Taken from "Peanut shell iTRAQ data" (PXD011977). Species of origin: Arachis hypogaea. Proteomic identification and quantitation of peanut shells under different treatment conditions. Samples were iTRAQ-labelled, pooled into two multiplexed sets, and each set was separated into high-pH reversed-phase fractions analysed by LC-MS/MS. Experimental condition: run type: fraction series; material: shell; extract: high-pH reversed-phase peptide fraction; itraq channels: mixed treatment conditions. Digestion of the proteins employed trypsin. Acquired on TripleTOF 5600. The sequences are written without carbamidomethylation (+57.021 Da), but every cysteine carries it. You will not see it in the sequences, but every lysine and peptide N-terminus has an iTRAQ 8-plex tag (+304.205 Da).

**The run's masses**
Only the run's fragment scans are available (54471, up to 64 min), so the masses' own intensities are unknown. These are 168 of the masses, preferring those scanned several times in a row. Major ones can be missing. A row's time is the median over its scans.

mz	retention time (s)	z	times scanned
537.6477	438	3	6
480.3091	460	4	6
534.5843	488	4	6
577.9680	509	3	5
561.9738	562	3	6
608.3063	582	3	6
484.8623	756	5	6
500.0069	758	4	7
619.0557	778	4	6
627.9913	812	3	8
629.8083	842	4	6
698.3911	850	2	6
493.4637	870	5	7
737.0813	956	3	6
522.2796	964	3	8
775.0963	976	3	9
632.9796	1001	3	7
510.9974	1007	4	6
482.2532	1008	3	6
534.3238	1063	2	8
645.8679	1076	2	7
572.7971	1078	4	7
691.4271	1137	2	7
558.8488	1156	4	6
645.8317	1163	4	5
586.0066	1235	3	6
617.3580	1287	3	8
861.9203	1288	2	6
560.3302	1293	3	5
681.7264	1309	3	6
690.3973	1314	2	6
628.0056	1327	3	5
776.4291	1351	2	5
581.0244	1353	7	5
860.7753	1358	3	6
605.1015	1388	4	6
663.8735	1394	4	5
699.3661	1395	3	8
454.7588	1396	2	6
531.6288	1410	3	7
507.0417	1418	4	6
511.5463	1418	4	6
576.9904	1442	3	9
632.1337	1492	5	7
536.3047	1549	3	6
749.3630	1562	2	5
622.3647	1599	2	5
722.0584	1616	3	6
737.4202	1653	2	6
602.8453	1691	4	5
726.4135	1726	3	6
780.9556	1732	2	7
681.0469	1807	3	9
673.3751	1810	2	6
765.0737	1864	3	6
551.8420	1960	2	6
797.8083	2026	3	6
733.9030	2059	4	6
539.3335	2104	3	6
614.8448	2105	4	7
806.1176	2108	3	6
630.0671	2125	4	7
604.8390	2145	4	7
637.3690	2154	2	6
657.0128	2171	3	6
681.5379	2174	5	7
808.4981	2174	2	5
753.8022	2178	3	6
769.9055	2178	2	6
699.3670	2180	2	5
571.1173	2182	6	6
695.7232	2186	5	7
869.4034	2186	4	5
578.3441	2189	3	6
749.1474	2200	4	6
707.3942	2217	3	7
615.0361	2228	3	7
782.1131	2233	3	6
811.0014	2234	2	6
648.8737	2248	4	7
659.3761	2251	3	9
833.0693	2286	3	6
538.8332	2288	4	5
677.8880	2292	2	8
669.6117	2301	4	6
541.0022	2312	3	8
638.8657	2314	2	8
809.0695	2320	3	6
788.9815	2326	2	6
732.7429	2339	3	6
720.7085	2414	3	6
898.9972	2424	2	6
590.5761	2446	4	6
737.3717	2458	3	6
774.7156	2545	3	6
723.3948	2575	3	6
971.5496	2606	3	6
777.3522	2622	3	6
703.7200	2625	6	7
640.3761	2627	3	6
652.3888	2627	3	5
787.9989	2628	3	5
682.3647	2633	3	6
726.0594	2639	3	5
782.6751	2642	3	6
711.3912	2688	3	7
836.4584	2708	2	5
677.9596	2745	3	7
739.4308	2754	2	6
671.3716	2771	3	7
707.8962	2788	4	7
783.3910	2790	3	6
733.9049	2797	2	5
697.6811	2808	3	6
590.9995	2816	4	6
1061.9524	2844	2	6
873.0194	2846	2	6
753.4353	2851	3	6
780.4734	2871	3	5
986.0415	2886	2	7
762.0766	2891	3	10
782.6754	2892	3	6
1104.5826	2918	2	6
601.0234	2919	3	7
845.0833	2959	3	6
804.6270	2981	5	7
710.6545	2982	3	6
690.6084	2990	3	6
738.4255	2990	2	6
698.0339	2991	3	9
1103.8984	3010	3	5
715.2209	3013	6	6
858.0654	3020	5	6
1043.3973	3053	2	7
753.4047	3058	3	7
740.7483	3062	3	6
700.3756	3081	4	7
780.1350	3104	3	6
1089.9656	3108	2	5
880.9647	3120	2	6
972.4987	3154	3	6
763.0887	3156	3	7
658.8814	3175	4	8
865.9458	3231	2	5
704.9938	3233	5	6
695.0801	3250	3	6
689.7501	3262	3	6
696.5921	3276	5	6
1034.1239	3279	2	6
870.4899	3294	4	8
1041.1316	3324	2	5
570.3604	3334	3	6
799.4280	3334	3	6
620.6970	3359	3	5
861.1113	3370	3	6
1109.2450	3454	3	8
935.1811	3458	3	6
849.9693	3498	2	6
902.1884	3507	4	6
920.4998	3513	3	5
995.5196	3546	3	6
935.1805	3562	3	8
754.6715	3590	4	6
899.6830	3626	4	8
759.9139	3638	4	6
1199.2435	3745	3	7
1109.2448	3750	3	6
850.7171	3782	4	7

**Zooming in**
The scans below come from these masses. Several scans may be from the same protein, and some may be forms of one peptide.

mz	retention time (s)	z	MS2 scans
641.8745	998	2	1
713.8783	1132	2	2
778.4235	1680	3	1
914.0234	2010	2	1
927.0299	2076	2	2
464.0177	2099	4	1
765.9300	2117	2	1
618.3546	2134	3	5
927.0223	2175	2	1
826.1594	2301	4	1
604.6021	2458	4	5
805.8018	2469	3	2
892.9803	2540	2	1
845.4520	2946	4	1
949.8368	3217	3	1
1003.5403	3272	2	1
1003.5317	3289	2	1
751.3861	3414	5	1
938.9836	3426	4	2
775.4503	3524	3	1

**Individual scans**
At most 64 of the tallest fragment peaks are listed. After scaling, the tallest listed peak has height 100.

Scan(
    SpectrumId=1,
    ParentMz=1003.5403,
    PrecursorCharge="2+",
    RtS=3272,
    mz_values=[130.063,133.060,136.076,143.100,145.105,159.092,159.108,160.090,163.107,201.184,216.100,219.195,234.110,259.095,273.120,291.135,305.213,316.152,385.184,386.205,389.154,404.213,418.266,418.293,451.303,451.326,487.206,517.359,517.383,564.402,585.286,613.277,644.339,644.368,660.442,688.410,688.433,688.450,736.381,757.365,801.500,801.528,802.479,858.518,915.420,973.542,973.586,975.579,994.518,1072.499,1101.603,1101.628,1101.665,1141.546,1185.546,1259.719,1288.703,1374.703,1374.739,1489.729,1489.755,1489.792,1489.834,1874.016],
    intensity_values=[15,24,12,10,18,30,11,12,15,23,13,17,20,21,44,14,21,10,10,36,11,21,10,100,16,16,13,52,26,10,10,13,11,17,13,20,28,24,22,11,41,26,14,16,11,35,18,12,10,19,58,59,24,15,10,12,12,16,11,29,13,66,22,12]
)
Sequences that fit: {"IVGNIGDQWSDILGTN": "very high, 99%"}
From: Stem 28 kDa glycoprotein (Ahy_B09g095017, A0A444XCQ6)
Peak identities: 133.060 is y_1; 159.092 is imm(W); 216.100 is y_2-H2O; 234.110 is y_2; 273.120 is y_3-H2O; 291.135 is y_3; 305.213 is whole tag; 316.152 is SDI internal; 386.205 is y_4-H2O; 404.213 is y_4; 418.293 is b_1; 517.359 is b_2; 688.433 is b_4; 801.500 is b_5; 994.518 is prec-H2O 2+; 1101.628 is b_8; 1374.739 is b_10; 1489.755 is b_11; 1874.016 is b_15

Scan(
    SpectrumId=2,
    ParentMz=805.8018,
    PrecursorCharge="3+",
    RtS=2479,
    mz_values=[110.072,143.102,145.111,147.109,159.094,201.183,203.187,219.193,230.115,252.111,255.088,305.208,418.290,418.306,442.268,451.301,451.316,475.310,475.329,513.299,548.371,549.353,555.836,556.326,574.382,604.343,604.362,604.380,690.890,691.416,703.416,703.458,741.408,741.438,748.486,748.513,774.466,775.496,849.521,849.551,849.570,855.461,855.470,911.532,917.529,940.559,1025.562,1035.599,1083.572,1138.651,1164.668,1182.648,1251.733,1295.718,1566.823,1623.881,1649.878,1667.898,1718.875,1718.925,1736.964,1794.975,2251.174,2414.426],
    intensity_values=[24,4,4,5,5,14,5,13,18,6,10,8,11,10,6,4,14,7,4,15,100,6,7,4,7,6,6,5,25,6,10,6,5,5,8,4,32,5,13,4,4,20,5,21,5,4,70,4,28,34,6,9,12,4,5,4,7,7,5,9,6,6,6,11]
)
Sequences that fit: {"LGVEAHNIIEWTSIPK": "very high, 99%"}
From: Stem 28 kDa glycoprotein (Ahy_B09g095017, A0A444XCQ6)
Peak identities: 110.072 is imm(H); 159.094 is imm(W); 418.290 is b_1; 451.316 is y_1; 475.310 is b_2; 548.371 is y_2; 574.382 is b_3; 690.890 is b_10 2+; 703.416 is b_4; 748.486 is y_4; 774.466 is b_5; 849.521 is y_5; 911.532 is b_6; 1025.562 is b_7; 1035.599 is y_6; 1138.651 is b_8; 1164.668 is y_7; 1251.733 is b_9; 1649.878 is b_12-H2O; 1667.898 is b_12

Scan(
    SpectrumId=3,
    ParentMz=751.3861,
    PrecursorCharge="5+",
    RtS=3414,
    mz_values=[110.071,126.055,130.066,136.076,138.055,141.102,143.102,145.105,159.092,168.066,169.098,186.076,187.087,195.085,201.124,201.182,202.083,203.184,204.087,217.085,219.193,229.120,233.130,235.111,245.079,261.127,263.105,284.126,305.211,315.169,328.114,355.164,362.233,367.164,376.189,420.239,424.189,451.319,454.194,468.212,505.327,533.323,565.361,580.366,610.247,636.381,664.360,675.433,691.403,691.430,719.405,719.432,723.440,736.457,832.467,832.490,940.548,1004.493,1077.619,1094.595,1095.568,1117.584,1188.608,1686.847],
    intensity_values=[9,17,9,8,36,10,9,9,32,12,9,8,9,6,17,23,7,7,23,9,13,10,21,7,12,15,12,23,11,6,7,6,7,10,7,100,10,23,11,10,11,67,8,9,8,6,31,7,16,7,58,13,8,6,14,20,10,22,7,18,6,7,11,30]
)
Sequences that fit: {"DIWIFDIDETSLSNLPYYADHGFGVEK": "high, 90%"}
From: Stem 28 kDa glycoprotein (Ahy_B09g095017, A0A444XCQ6)
Peak identities: 110.071 is imm(H); 136.076 is imm(Y); 159.092 is imm(W); 201.124 is SL internal; 202.083 is SN internal; 229.120 is DI internal; 235.111 is YA internal; 245.079 is DE internal; 263.105 is FD internal; 315.169 is LSN internal; 376.189 is IFD internal; 420.239 is b_1; 424.189 is PYY internal; 451.319 is y_1; 505.327 is a_2; 533.323 is b_2; 580.366 is y_2; 691.403 is a_3; 719.405 is b_3; 719.432 is y_4-NH3; 736.457 is y_4; 832.490 is b_4; 940.548 is y_6; 1077.619 is y_7; 1094.595 is b_6; 1686.847 is y_12

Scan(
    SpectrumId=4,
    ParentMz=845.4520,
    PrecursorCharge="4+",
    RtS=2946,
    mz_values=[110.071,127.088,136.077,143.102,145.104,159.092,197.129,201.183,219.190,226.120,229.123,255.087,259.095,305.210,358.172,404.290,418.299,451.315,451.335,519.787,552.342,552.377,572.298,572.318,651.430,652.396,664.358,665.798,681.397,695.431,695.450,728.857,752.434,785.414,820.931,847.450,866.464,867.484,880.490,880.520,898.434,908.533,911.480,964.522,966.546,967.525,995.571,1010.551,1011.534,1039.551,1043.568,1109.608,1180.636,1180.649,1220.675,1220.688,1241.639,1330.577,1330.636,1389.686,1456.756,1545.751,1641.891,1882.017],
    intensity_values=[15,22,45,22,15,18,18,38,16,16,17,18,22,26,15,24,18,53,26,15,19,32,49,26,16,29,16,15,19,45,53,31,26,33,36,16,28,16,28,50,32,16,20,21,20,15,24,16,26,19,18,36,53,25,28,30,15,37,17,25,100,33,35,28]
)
Sequences that fit: {"RYDDALAAFEIALQYNPQSQEVTK": "very high, 99%"}
From: Uncharacterized protein (Ahy_A02g008350, A0A445EE91)
Peak identities: 136.077 is imm(Y); 451.315 is y_1; 519.787 is b_6 2+; 552.377 is y_2; 651.430 is y_3; 664.358 is b_9 2+; 785.414 is b_11 2+; 820.931 is b_12 2+; 908.533 is y_5; 995.571 is y_6; 1109.608 is b_7; 1180.636 is b_8; 1220.675 is y_8; 1456.756 is b_10; 1882.017 is b_14

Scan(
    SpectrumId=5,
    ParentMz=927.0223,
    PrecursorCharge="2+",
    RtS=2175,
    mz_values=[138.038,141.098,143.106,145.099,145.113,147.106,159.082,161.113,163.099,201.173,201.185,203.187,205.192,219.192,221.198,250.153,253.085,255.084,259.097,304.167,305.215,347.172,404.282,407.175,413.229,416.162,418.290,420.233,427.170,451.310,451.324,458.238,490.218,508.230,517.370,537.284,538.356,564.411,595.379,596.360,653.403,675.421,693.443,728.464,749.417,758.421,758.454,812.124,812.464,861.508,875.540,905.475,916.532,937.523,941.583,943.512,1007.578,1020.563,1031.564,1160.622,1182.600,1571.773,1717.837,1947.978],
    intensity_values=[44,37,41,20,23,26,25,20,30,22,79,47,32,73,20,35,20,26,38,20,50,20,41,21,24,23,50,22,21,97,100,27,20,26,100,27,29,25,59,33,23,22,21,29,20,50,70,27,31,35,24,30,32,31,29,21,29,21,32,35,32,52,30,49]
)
Sequences that fit: {"LQELQDELEK": "high, 90%"}
From: NAP1-related protein (Ahy_B04g073274, A0A444ZQ09)
Peak identities: 305.215 is whole tag; 418.290 is b_1; 451.324 is y_1; 693.443 is y_3; 916.532 is b_5; 937.523 is y_5; 1031.564 is b_6; 1160.622 is b_7

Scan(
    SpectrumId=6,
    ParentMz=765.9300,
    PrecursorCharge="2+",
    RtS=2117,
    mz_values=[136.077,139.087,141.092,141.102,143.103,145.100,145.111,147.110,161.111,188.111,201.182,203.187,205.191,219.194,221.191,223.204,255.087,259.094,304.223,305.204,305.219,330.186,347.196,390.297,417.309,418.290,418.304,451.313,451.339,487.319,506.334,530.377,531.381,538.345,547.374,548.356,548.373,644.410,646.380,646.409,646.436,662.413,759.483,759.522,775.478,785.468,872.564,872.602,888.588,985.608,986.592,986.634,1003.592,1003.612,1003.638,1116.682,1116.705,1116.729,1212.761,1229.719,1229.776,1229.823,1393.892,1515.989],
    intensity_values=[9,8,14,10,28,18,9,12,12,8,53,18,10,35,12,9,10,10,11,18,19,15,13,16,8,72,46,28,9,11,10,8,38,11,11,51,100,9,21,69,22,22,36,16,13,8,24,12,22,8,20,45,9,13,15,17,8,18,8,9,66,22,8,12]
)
Sequences that fit: none found

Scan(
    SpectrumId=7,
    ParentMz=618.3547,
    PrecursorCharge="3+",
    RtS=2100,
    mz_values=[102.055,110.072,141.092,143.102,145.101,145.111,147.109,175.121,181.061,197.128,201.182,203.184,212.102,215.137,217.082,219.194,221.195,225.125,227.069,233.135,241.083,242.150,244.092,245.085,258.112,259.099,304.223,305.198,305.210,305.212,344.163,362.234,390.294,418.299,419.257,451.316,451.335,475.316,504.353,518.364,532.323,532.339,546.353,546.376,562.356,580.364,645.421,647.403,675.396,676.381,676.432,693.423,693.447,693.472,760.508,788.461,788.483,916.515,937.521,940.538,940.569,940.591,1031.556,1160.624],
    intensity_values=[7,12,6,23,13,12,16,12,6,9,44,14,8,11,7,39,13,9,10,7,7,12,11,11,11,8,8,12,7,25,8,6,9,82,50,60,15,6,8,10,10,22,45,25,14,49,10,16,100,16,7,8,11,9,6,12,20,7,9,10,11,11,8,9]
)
Same neutral mass as scan 5, at another charge. The peaks in common include that scan's b_1, b_6, b_7, y_1, y_3 and y_5.
Sequences that fit: {"LQELQDELEK": "very high, 99%"}
From: NAP1-related protein (Ahy_B04g073274, A0A444ZQ09)
Peak identities: 102.055 is imm(E); 305.212 is whole tag; 418.299 is b_1; 451.316 is y_1; 518.364 is a_2; 546.353 is b_2; 562.356 is y_2-H2O; 580.364 is y_2; 647.403 is a_3; 675.396 is b_3; 693.447 is y_3; 788.483 is b_4; 937.521 is y_5; 1031.556 is b_6; 1160.624 is b_7

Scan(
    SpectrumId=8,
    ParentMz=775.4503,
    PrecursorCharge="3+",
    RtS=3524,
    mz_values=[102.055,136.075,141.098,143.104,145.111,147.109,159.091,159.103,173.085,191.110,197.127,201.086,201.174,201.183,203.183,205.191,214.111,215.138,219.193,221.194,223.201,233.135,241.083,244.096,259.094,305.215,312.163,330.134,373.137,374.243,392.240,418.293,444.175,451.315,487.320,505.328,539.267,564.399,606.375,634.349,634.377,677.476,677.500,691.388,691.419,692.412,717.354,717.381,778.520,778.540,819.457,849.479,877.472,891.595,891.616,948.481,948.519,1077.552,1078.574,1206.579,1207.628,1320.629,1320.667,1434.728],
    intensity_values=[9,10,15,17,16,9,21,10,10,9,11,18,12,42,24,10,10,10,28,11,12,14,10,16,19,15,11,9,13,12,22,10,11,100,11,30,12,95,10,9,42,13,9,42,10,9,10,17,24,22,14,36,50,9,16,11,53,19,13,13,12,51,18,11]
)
Sequences that fit: {"SLEGWAEENILTLLK": "very high, 99%"}
From: Acyl-[acyl-carrier-protein] desaturase (Q9SW87)
Peak identities: 102.055 is imm(E); 159.091 is imm(W); 197.127 is LT-H2O internal; 201.086 is AE internal; 215.138 is LT internal; 241.083 is EE-H2O internal; 259.094 is EE internal; 373.137 is EEN internal; 392.240 is b_1; 451.315 is y_1; 487.320 is b_2-H2O; 505.328 is b_2; 564.399 is y_2; 606.375 is a_3; 634.377 is b_3; 677.476 is y_3; 691.388 is b_4; 778.540 is y_4; 849.479 is a_5; 877.472 is b_5; 891.616 is y_5; 948.519 is b_6; 1077.552 is b_7; 1206.579 is b_8; 1320.629 is b_9

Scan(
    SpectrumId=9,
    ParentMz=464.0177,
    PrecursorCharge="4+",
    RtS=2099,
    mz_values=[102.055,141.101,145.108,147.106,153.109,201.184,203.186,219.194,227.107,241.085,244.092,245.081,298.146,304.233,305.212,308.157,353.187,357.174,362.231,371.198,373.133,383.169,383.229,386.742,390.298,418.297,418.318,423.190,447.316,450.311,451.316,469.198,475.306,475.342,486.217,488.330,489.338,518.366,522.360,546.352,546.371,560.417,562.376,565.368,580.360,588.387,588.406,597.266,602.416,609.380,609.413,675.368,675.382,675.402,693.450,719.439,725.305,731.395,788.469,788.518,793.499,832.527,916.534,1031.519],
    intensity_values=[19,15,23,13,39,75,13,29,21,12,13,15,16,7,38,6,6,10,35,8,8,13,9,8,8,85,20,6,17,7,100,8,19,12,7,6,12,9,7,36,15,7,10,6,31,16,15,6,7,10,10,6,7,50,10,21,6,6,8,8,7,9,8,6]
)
The same neutral mass as scan 7, at another charge and at about the same time. The peaks in common include scan 7's b_1, b_2, b_3, b_4, y_1, y_2 and y_3.
Sequences that fit: {"LQELQDELEK": "very high, 99%"}
From: NAP1-related protein (Ahy_B04g073274, A0A444ZQ09)
Peak identities: 102.055 is imm(E); 305.212 is whole tag; 357.174 is LQD internal; 373.133 is QDE internal; 390.298 is a_1; 418.297 is b_1; 451.316 is y_1; 486.217 is ELQD internal; 518.366 is a_2; 546.352 is b_2; 580.360 is y_2; 675.402 is b_3; 693.450 is y_3; 788.469 is b_4; 916.534 is b_5

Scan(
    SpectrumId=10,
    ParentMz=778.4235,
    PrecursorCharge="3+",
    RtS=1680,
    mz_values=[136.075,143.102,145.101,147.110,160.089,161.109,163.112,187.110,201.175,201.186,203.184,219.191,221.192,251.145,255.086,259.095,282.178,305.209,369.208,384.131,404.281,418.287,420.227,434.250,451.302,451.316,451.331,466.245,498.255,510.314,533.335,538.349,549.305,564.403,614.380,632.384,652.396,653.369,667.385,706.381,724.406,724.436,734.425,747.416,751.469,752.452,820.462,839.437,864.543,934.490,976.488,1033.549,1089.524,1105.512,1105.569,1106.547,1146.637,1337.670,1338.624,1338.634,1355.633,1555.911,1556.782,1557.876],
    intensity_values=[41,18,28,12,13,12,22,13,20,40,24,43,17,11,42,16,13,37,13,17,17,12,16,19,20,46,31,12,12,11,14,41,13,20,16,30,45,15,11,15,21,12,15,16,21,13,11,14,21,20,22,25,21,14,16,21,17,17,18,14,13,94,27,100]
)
Sequences that fit: {"EVVDGGDEYSLLVNSK picked at isotope +1": "very high, 99%"}
From: SCD domain-containing protein (Ahy_A06g026942, A0A445CMA4)
Peak identities: 136.075 is imm(Y); 305.209 is whole tag; 434.250 is b_1; 451.316 is y_1; 538.349 is y_2; 614.380 is b_3-H2O; 632.384 is b_3; 652.396 is y_3; 734.425 is y_4-NH3; 747.416 is b_4; 751.469 is y_4; 864.543 is y_5; 976.488 is b_7; 1105.512 is b_8; 1355.633 is b_10

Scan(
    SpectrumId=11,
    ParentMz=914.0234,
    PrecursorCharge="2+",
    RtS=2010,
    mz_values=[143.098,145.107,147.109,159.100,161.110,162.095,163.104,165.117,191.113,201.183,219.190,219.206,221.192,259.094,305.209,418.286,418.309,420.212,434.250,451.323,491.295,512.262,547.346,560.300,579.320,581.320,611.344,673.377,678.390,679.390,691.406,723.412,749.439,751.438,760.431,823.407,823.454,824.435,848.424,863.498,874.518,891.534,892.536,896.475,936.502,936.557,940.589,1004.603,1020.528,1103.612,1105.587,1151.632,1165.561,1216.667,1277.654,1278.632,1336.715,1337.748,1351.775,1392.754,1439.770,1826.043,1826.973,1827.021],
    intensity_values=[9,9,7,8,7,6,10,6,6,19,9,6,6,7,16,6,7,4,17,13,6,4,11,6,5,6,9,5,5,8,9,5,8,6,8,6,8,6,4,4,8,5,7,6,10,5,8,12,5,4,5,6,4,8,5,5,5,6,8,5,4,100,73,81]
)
Sequences that fit: {"WSISILPDCK": "high, 90%"}
From: Beta-galactosidase (Ahy_B03g065704, A0A445A266)
Peak identities: 305.209 is whole tag; 451.323 is y_1; 491.295 is b_1; 560.300 is y_7-NH3 2+; 611.344 is y_2; 691.406 is b_3; 760.431 is b_4-H2O; 891.534 is b_5; 936.502 is y_5; 1004.603 is b_6; 1216.667 is b_8; 1827.021 is prec

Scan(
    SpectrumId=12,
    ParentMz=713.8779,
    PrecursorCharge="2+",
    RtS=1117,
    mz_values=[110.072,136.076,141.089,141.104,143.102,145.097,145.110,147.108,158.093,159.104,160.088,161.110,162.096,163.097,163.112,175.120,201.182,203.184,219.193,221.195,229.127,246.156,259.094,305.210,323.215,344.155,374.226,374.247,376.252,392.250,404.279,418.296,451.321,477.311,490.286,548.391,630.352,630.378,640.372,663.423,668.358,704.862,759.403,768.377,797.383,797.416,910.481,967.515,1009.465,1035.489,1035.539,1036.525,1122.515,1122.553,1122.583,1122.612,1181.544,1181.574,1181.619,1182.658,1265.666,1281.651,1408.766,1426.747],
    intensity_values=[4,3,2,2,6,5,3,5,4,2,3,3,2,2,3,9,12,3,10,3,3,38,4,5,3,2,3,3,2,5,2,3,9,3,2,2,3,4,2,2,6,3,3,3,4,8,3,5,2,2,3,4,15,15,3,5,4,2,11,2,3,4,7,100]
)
Sequences that fit: {"SFEELGVDAR": "very high, 99%"}
From: RNA helicase (Ahy_B06g079787, A0A444YG69)
Peak identities: 158.093 is y_1-NH3; 175.120 is y_1; 229.127 is y_2-NH3; 246.156 is y_2; 344.155 is y_3-NH3; 392.250 is b_1; 630.352 is y_6; 640.372 is a_3; 668.358 is b_3; 704.862 is prec-H2O 2+; 759.403 is y_7; 797.383 is b_4; 910.481 is b_5; 967.515 is b_6; 1181.619 is b_8; 1426.747 is prec

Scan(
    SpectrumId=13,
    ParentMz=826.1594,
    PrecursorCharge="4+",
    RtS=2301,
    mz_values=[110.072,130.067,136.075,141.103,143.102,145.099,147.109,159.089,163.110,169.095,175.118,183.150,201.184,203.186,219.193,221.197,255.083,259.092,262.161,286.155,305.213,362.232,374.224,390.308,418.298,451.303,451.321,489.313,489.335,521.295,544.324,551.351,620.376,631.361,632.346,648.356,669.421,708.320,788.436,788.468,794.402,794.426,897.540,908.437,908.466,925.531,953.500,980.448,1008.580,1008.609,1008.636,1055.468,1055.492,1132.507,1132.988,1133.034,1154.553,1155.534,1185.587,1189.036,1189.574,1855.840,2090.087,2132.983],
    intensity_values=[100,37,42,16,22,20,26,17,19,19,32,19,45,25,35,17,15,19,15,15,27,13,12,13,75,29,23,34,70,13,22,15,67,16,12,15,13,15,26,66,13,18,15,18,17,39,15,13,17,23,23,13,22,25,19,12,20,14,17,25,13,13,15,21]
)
Sequences that fit: {"IAMPAHLMYDGRDDNLFENYSAVAQR": "high, 90%"}
From: Acyl-[acyl-carrier-protein] desaturase (Q9SW87)
Peak identities: 110.072 is imm(H); 136.075 is imm(Y); 175.118 is y_1; 286.155 is y_2-NH3; 305.213 is whole tag; 390.308 is a_1; 418.298 is b_1; 489.335 is b_2; 544.324 is y_5; 620.376 is b_3; 631.361 is y_6; 788.468 is b_5; 794.426 is y_7; 908.466 is y_8; 925.531 is b_6; 1132.507 is y_19 2+; 1189.036 is y_20 2+; 2132.983 is y_18

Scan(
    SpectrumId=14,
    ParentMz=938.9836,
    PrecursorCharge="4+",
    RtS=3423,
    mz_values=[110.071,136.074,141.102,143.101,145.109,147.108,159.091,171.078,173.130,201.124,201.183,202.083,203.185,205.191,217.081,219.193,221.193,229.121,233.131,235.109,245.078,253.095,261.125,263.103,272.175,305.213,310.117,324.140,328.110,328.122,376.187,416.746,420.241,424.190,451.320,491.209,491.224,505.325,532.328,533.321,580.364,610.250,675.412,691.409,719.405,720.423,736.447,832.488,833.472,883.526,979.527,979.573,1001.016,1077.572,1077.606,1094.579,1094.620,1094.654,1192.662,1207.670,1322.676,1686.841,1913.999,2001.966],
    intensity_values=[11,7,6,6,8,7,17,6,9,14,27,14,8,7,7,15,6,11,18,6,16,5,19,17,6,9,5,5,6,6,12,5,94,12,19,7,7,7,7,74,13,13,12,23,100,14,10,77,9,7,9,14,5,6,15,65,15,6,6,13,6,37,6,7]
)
The same neutral mass as scan 3, at another charge and at about the same time. Recurring here: that scan's b_3, b_4, b_6, y_1, y_2, y_4, y_7 and y_12.
Sequences that fit: {"DIWIFDIDETSLSNLPYYADHGFGVEK": "very high, 99%"}
From: Stem 28 kDa glycoprotein (Ahy_B09g095017, A0A444XCQ6)
Peak identities: 110.071 is imm(H); 136.074 is imm(Y); 159.091 is imm(W); 173.130 is SL-CO internal; 201.124 is SL internal; 202.083 is SN internal; 217.081 is DE-CO internal; 229.121 is DI internal; 233.131 is PY-CO internal; 235.109 is YA internal; 245.078 is DE internal; 253.095 is DH internal; 261.125 is PY internal; 263.103 is FD internal; 305.213 is whole tag; 310.117 is DHG internal; 376.187 is IFD internal; 420.241 is b_1; 424.190 is PYY internal; 451.320 is y_1; 505.325 is a_2; 533.321 is b_2; 580.364 is y_2; 610.250 is PYYAD internal; 691.409 is a_3; 719.405 is b_3; 736.447 is y_4; 832.488 is b_4; 883.526 is y_5; 979.573 is b_5; 1001.016 is y_15 2+; 1077.606 is y_7; 1094.579 is b_6; 1207.670 is b_7; 1322.676 is b_8; 1686.841 is y_12; 1913.999 is y_14

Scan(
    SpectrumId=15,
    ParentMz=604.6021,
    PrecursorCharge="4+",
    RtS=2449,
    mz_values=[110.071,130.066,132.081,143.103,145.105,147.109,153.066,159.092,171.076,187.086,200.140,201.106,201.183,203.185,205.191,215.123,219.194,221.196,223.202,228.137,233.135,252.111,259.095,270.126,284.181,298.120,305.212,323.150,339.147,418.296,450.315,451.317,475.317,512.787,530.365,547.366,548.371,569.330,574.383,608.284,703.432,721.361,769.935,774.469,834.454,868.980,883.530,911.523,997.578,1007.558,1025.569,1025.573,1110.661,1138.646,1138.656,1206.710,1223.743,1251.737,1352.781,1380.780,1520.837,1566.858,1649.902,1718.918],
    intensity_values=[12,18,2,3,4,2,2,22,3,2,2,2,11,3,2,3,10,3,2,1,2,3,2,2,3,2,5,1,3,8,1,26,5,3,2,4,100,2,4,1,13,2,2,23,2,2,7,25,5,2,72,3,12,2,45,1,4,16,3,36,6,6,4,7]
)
Same neutral mass as scan 2, in a different charge state. Recurring here: that scan's b_4, b_5, b_6, b_7, b_8, b_9, y_1 and y_2.
Sequences that fit: {"LGVEAHNIIEWTSIPK": "very high, 99%"}
From: Stem 28 kDa glycoprotein (Ahy_B09g095017, A0A444XCQ6)
Peak identities: 110.071 is imm(H); 159.092 is imm(W); 252.111 is HN internal; 305.212 is whole tag; 418.296 is b_1; 451.317 is y_1; 475.317 is b_2; 548.371 is y_2; 574.383 is b_3; 703.432 is b_4; 774.469 is b_5; 834.454 is b_12 2+; 883.530 is a_6; 911.523 is b_6; 997.578 is a_7; 1007.558 is b_7-H2O; 1025.569 is b_7; 1110.661 is a_8; 1138.656 is b_8; 1223.743 is a_9; 1251.737 is b_9; 1352.781 is a_10; 1380.780 is b_10; 1566.858 is b_11; 1649.902 is b_12-H2O

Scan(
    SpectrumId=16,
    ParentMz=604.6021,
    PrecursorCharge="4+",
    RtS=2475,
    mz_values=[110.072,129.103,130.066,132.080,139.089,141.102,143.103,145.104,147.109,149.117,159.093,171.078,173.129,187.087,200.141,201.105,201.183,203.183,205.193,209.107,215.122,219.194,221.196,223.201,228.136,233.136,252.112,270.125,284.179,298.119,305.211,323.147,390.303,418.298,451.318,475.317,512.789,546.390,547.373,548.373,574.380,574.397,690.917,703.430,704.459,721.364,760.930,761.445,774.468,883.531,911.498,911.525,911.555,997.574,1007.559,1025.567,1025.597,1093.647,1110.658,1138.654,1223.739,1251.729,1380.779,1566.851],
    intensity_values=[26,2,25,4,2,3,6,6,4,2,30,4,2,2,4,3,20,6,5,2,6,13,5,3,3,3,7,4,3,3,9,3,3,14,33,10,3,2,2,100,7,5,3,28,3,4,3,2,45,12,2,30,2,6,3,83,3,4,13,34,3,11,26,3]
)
Same precursor as scan 15 and at about the same time. Shared peaks include that scan's b_6, b_7, b_8, b_9, b_10, b_11, y_1 and y_2.
Sequences that fit: {"LGVEAHNIIEWTSIPK": "very high, 99%"}
From: Stem 28 kDa glycoprotein (Ahy_B09g095017, A0A444XCQ6)
Peak identities: 110.072 is imm(H); 159.093 is imm(W); 200.141 is NI-CO internal; 228.136 is NI internal; 305.211 is whole tag; 323.147 is AHN internal; 390.303 is a_1; 418.298 is b_1; 451.318 is y_1; 475.317 is b_2; 546.390 is a_3; 548.373 is y_2; 574.380 is b_3; 703.430 is b_4; 774.468 is b_5; 883.531 is a_6; 911.525 is b_6; 997.574 is a_7; 1007.559 is b_7-H2O; 1025.567 is b_7; 1110.658 is a_8; 1138.654 is b_8; 1223.739 is a_9; 1251.729 is b_9; 1380.779 is b_10; 1566.851 is b_11

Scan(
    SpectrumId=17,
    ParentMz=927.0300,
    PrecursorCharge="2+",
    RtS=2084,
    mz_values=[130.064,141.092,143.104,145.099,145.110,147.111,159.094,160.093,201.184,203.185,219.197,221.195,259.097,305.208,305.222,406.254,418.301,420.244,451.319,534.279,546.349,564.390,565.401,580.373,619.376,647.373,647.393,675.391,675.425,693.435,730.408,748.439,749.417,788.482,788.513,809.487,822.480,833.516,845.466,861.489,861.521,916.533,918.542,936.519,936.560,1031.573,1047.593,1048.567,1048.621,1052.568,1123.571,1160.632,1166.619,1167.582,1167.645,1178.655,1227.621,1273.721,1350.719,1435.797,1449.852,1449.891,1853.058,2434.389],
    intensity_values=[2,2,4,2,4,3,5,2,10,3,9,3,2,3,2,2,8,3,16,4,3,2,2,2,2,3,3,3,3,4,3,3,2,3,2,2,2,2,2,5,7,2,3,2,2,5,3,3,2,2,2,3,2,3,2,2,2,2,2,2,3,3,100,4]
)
Same neutral mass as scan 7, at another charge and at about the same time. The peaks in common include that scan's b_1, b_2, b_3, b_4, b_6, b_7, y_1 and y_3.
Sequences that fit: {"LQELQDELEK": "very high, 99%"}
From: NAP1-related protein (Ahy_B04g073274, A0A444ZQ09)
Peak identities: 418.301 is b_1; 451.319 is y_1; 546.349 is b_2; 647.393 is a_3; 675.391 is b_3; 675.425 is y_3-H2O; 693.435 is y_3; 788.482 is b_4; 822.480 is y_4; 916.533 is b_5; 1031.573 is b_6; 1048.567 is y_6-NH3; 1160.632 is b_7; 1178.655 is y_7

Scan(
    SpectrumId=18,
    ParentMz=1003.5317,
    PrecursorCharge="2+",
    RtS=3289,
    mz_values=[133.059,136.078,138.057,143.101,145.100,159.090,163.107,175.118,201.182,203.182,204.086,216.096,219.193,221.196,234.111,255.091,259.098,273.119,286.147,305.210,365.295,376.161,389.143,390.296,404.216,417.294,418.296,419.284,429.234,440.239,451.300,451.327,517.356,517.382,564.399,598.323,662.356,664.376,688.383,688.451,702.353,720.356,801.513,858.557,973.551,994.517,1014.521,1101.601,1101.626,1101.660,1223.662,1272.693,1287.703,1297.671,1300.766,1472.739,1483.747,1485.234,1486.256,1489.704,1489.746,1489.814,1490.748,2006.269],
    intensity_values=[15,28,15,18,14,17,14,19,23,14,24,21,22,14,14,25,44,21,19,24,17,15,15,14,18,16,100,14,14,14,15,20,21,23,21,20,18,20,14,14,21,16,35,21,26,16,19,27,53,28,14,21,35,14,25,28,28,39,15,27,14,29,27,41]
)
Same precursor as scan 1 and at about the same time. The peaks in common include scan 1's b_1, b_2, b_5, b_8, b_11, y_1, y_2 and y_4.
Sequences that fit: {"IVGNIGDQWSDILGTN": "very high, 99%"}
From: Stem 28 kDa glycoprotein (Ahy_B09g095017, A0A444XCQ6)
Peak identities: 133.059 is y_1; 159.090 is imm(W); 216.096 is y_2-H2O; 234.111 is y_2; 273.119 is y_3-H2O; 305.210 is whole tag; 389.143 is WSD internal; 390.296 is a_1; 404.216 is y_4; 418.296 is b_1; 429.234 is SDIL internal; 517.356 is b_2; 801.513 is b_5; 973.551 is b_7; 994.517 is prec-H2O 2+; 1101.626 is b_8; 1287.703 is b_9; 1472.739 is b_11-NH3; 1489.704 is y_14; 1489.746 is b_11

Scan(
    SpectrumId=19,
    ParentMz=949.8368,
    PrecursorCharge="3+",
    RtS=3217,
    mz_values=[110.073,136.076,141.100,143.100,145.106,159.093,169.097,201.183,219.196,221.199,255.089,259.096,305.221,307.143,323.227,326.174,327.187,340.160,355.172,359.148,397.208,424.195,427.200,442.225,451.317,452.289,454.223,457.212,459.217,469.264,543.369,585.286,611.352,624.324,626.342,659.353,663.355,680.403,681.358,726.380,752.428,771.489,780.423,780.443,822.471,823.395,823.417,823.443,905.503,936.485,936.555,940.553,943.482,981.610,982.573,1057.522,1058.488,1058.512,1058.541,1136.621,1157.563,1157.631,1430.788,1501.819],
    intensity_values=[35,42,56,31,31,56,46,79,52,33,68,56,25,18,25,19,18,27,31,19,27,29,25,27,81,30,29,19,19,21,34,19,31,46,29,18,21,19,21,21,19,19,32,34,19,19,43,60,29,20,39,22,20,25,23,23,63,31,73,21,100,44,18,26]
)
Sequences that fit: {"FGN(deam)GVYDVPAWSISILPDCK": "very high, 98%"}
From: Beta-galactosidase (Ahy_B03g065704, A0A445A266)
Peak identities: 136.076 is imm(Y); 159.093 is imm(W); 326.174 is LPD internal; 355.172 is y_3-NH3 2+; 451.317 is y_1; 452.289 is b_1; 611.352 is y_2; 624.324 is b_3; 681.358 is b_4; 726.380 is y_3; 752.428 is a_5; 780.423 is b_5; 823.417 is y_4; 943.482 is b_6; 1058.512 is b_7; 1136.621 is y_7; 1157.563 is b_8

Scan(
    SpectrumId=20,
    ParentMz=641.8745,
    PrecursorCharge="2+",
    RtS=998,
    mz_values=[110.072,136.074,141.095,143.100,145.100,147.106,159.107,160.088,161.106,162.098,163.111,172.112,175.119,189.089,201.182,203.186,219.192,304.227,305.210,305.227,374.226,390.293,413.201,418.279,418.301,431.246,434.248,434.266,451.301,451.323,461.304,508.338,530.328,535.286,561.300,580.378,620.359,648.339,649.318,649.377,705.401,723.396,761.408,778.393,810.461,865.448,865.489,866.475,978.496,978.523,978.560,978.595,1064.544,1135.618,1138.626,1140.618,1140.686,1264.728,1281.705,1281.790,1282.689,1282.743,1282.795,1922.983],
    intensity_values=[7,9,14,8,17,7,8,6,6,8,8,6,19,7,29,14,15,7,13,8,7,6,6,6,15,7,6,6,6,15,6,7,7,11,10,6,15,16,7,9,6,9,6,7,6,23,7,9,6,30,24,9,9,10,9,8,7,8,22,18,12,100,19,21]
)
Sequences that fit: {"LSGTFVGAAR": "high, 90%"}
From: SCD domain-containing protein (Ahy_A06g026942, A0A445CMA4)
Peak identities: 175.119 is y_1; 418.301 is b_1; 620.359 is y_6; 761.408 is y_8-NH3; 810.461 is b_5; 865.448 is y_9; 1282.743 is prec

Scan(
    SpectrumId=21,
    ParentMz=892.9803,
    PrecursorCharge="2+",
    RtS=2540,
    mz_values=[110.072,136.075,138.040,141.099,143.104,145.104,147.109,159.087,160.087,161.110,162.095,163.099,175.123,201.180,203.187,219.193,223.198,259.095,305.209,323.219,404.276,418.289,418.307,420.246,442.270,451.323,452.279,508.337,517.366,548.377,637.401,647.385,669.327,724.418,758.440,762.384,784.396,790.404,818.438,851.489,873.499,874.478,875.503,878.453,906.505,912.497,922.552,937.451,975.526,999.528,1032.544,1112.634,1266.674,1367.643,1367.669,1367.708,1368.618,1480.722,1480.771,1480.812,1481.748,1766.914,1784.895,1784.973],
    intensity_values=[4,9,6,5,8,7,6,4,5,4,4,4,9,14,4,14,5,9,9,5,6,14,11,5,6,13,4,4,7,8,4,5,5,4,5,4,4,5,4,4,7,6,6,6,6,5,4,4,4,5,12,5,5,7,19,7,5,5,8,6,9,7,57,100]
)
Sequences that fit: {"ITFMDSIQELQR": "moderate, 65%"}
From: Uncharacterized protein (Ahy_B03g063303, A0A444ZX98), if the peptide is right
Peak identities: 418.289 is b_1; 912.497 is b_5; 999.528 is b_6; 1367.669 is y_11

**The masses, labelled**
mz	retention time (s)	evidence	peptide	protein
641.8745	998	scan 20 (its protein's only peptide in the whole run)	LSGTFVGAAR	SCD domain-containing protein (A0A445CMA4) (rests on one peptide)
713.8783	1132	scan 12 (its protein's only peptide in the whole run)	SFEELGVDAR	RNA helicase (A0A444YG69) (rests on one peptide)
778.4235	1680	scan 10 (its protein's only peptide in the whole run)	EVVDGGDEYSLLVNSK picked at isotope +1	SCD domain-containing protein (A0A445CMA4) (rests on one peptide)
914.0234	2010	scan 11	WSISILPDCK	Beta-galactosidase (A0A445A266)
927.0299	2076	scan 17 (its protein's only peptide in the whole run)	LQELQDELEK	NAP1-related protein (A0A444ZQ09) (rests on one peptide)
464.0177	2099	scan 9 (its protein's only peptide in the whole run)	LQELQDELEK	NAP1-related protein (A0A444ZQ09) (rests on one peptide)
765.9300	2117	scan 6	unknown	-
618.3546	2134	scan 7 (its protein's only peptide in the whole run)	LQELQDELEK	NAP1-related protein (A0A444ZQ09) (rests on one peptide)
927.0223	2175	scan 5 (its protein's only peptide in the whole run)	LQELQDELEK	NAP1-related protein (A0A444ZQ09) (rests on one peptide)
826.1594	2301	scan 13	IAMPAHLMYDGRDDNLFENYSAVAQR	Acyl-[acyl-carrier-protein] desaturase (Q9SW87)
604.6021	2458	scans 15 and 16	LGVEAHNIIEWTSIPK	Stem 28 kDa glycoprotein (A0A444XCQ6)
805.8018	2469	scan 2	LGVEAHNIIEWTSIPK	Stem 28 kDa glycoprotein (A0A444XCQ6)
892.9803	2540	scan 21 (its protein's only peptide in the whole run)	ITFMDSIQELQR (uncertain)	Uncharacterized protein (A0A444ZX98), if the peptide is right (rests on one peptide)
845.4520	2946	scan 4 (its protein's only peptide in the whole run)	RYDDALAAFEIALQYNPQSQEVTK	Uncharacterized protein (A0A445EE91) (rests on one peptide)
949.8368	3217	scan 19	FGN(deam)GVYDVPAWSISILPDCK	Beta-galactosidase (A0A445A266)
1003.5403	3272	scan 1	IVGNIGDQWSDILGTN	Stem 28 kDa glycoprotein (A0A444XCQ6)
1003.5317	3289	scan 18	IVGNIGDQWSDILGTN	Stem 28 kDa glycoprotein (A0A444XCQ6)
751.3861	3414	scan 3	DIWIFDIDETSLSNLPYYADHGFGVEK	Stem 28 kDa glycoprotein (A0A444XCQ6)
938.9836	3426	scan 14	DIWIFDIDETSLSNLPYYADHGFGVEK	Stem 28 kDa glycoprotein (A0A444XCQ6)
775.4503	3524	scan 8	SLEGWAEENILTLLK	Acyl-[acyl-carrier-protein] desaturase (Q9SW87)

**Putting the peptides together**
- Scans 1, 2, 3, 14, 15, 16 and 18: 3 peptides of Stem 28 kDa glycoprotein (Ahy_B09g095017, A0A444XCQ6). These scans cover residues 60-75, 116-142 and 237-252 of its 268 residues.
- Scans 8 and 13: 2 peptides of Acyl-[acyl-carrier-protein] desaturase (Q9SW87). These scans cover residues 85-99 and 306-331 of its 409 residues.
- Scans 10 and 20: 2 peptides of SCD domain-containing protein (Ahy_A06g026942, A0A445CMA4). These scans cover residues 662-677 and 940-949 of its 1138 residues.
- Scans 11 and 19: 2 peptides of Beta-galactosidase (Ahy_B03g065704, A0A445A266). These scans cover residues 385-404 of its 721 residues.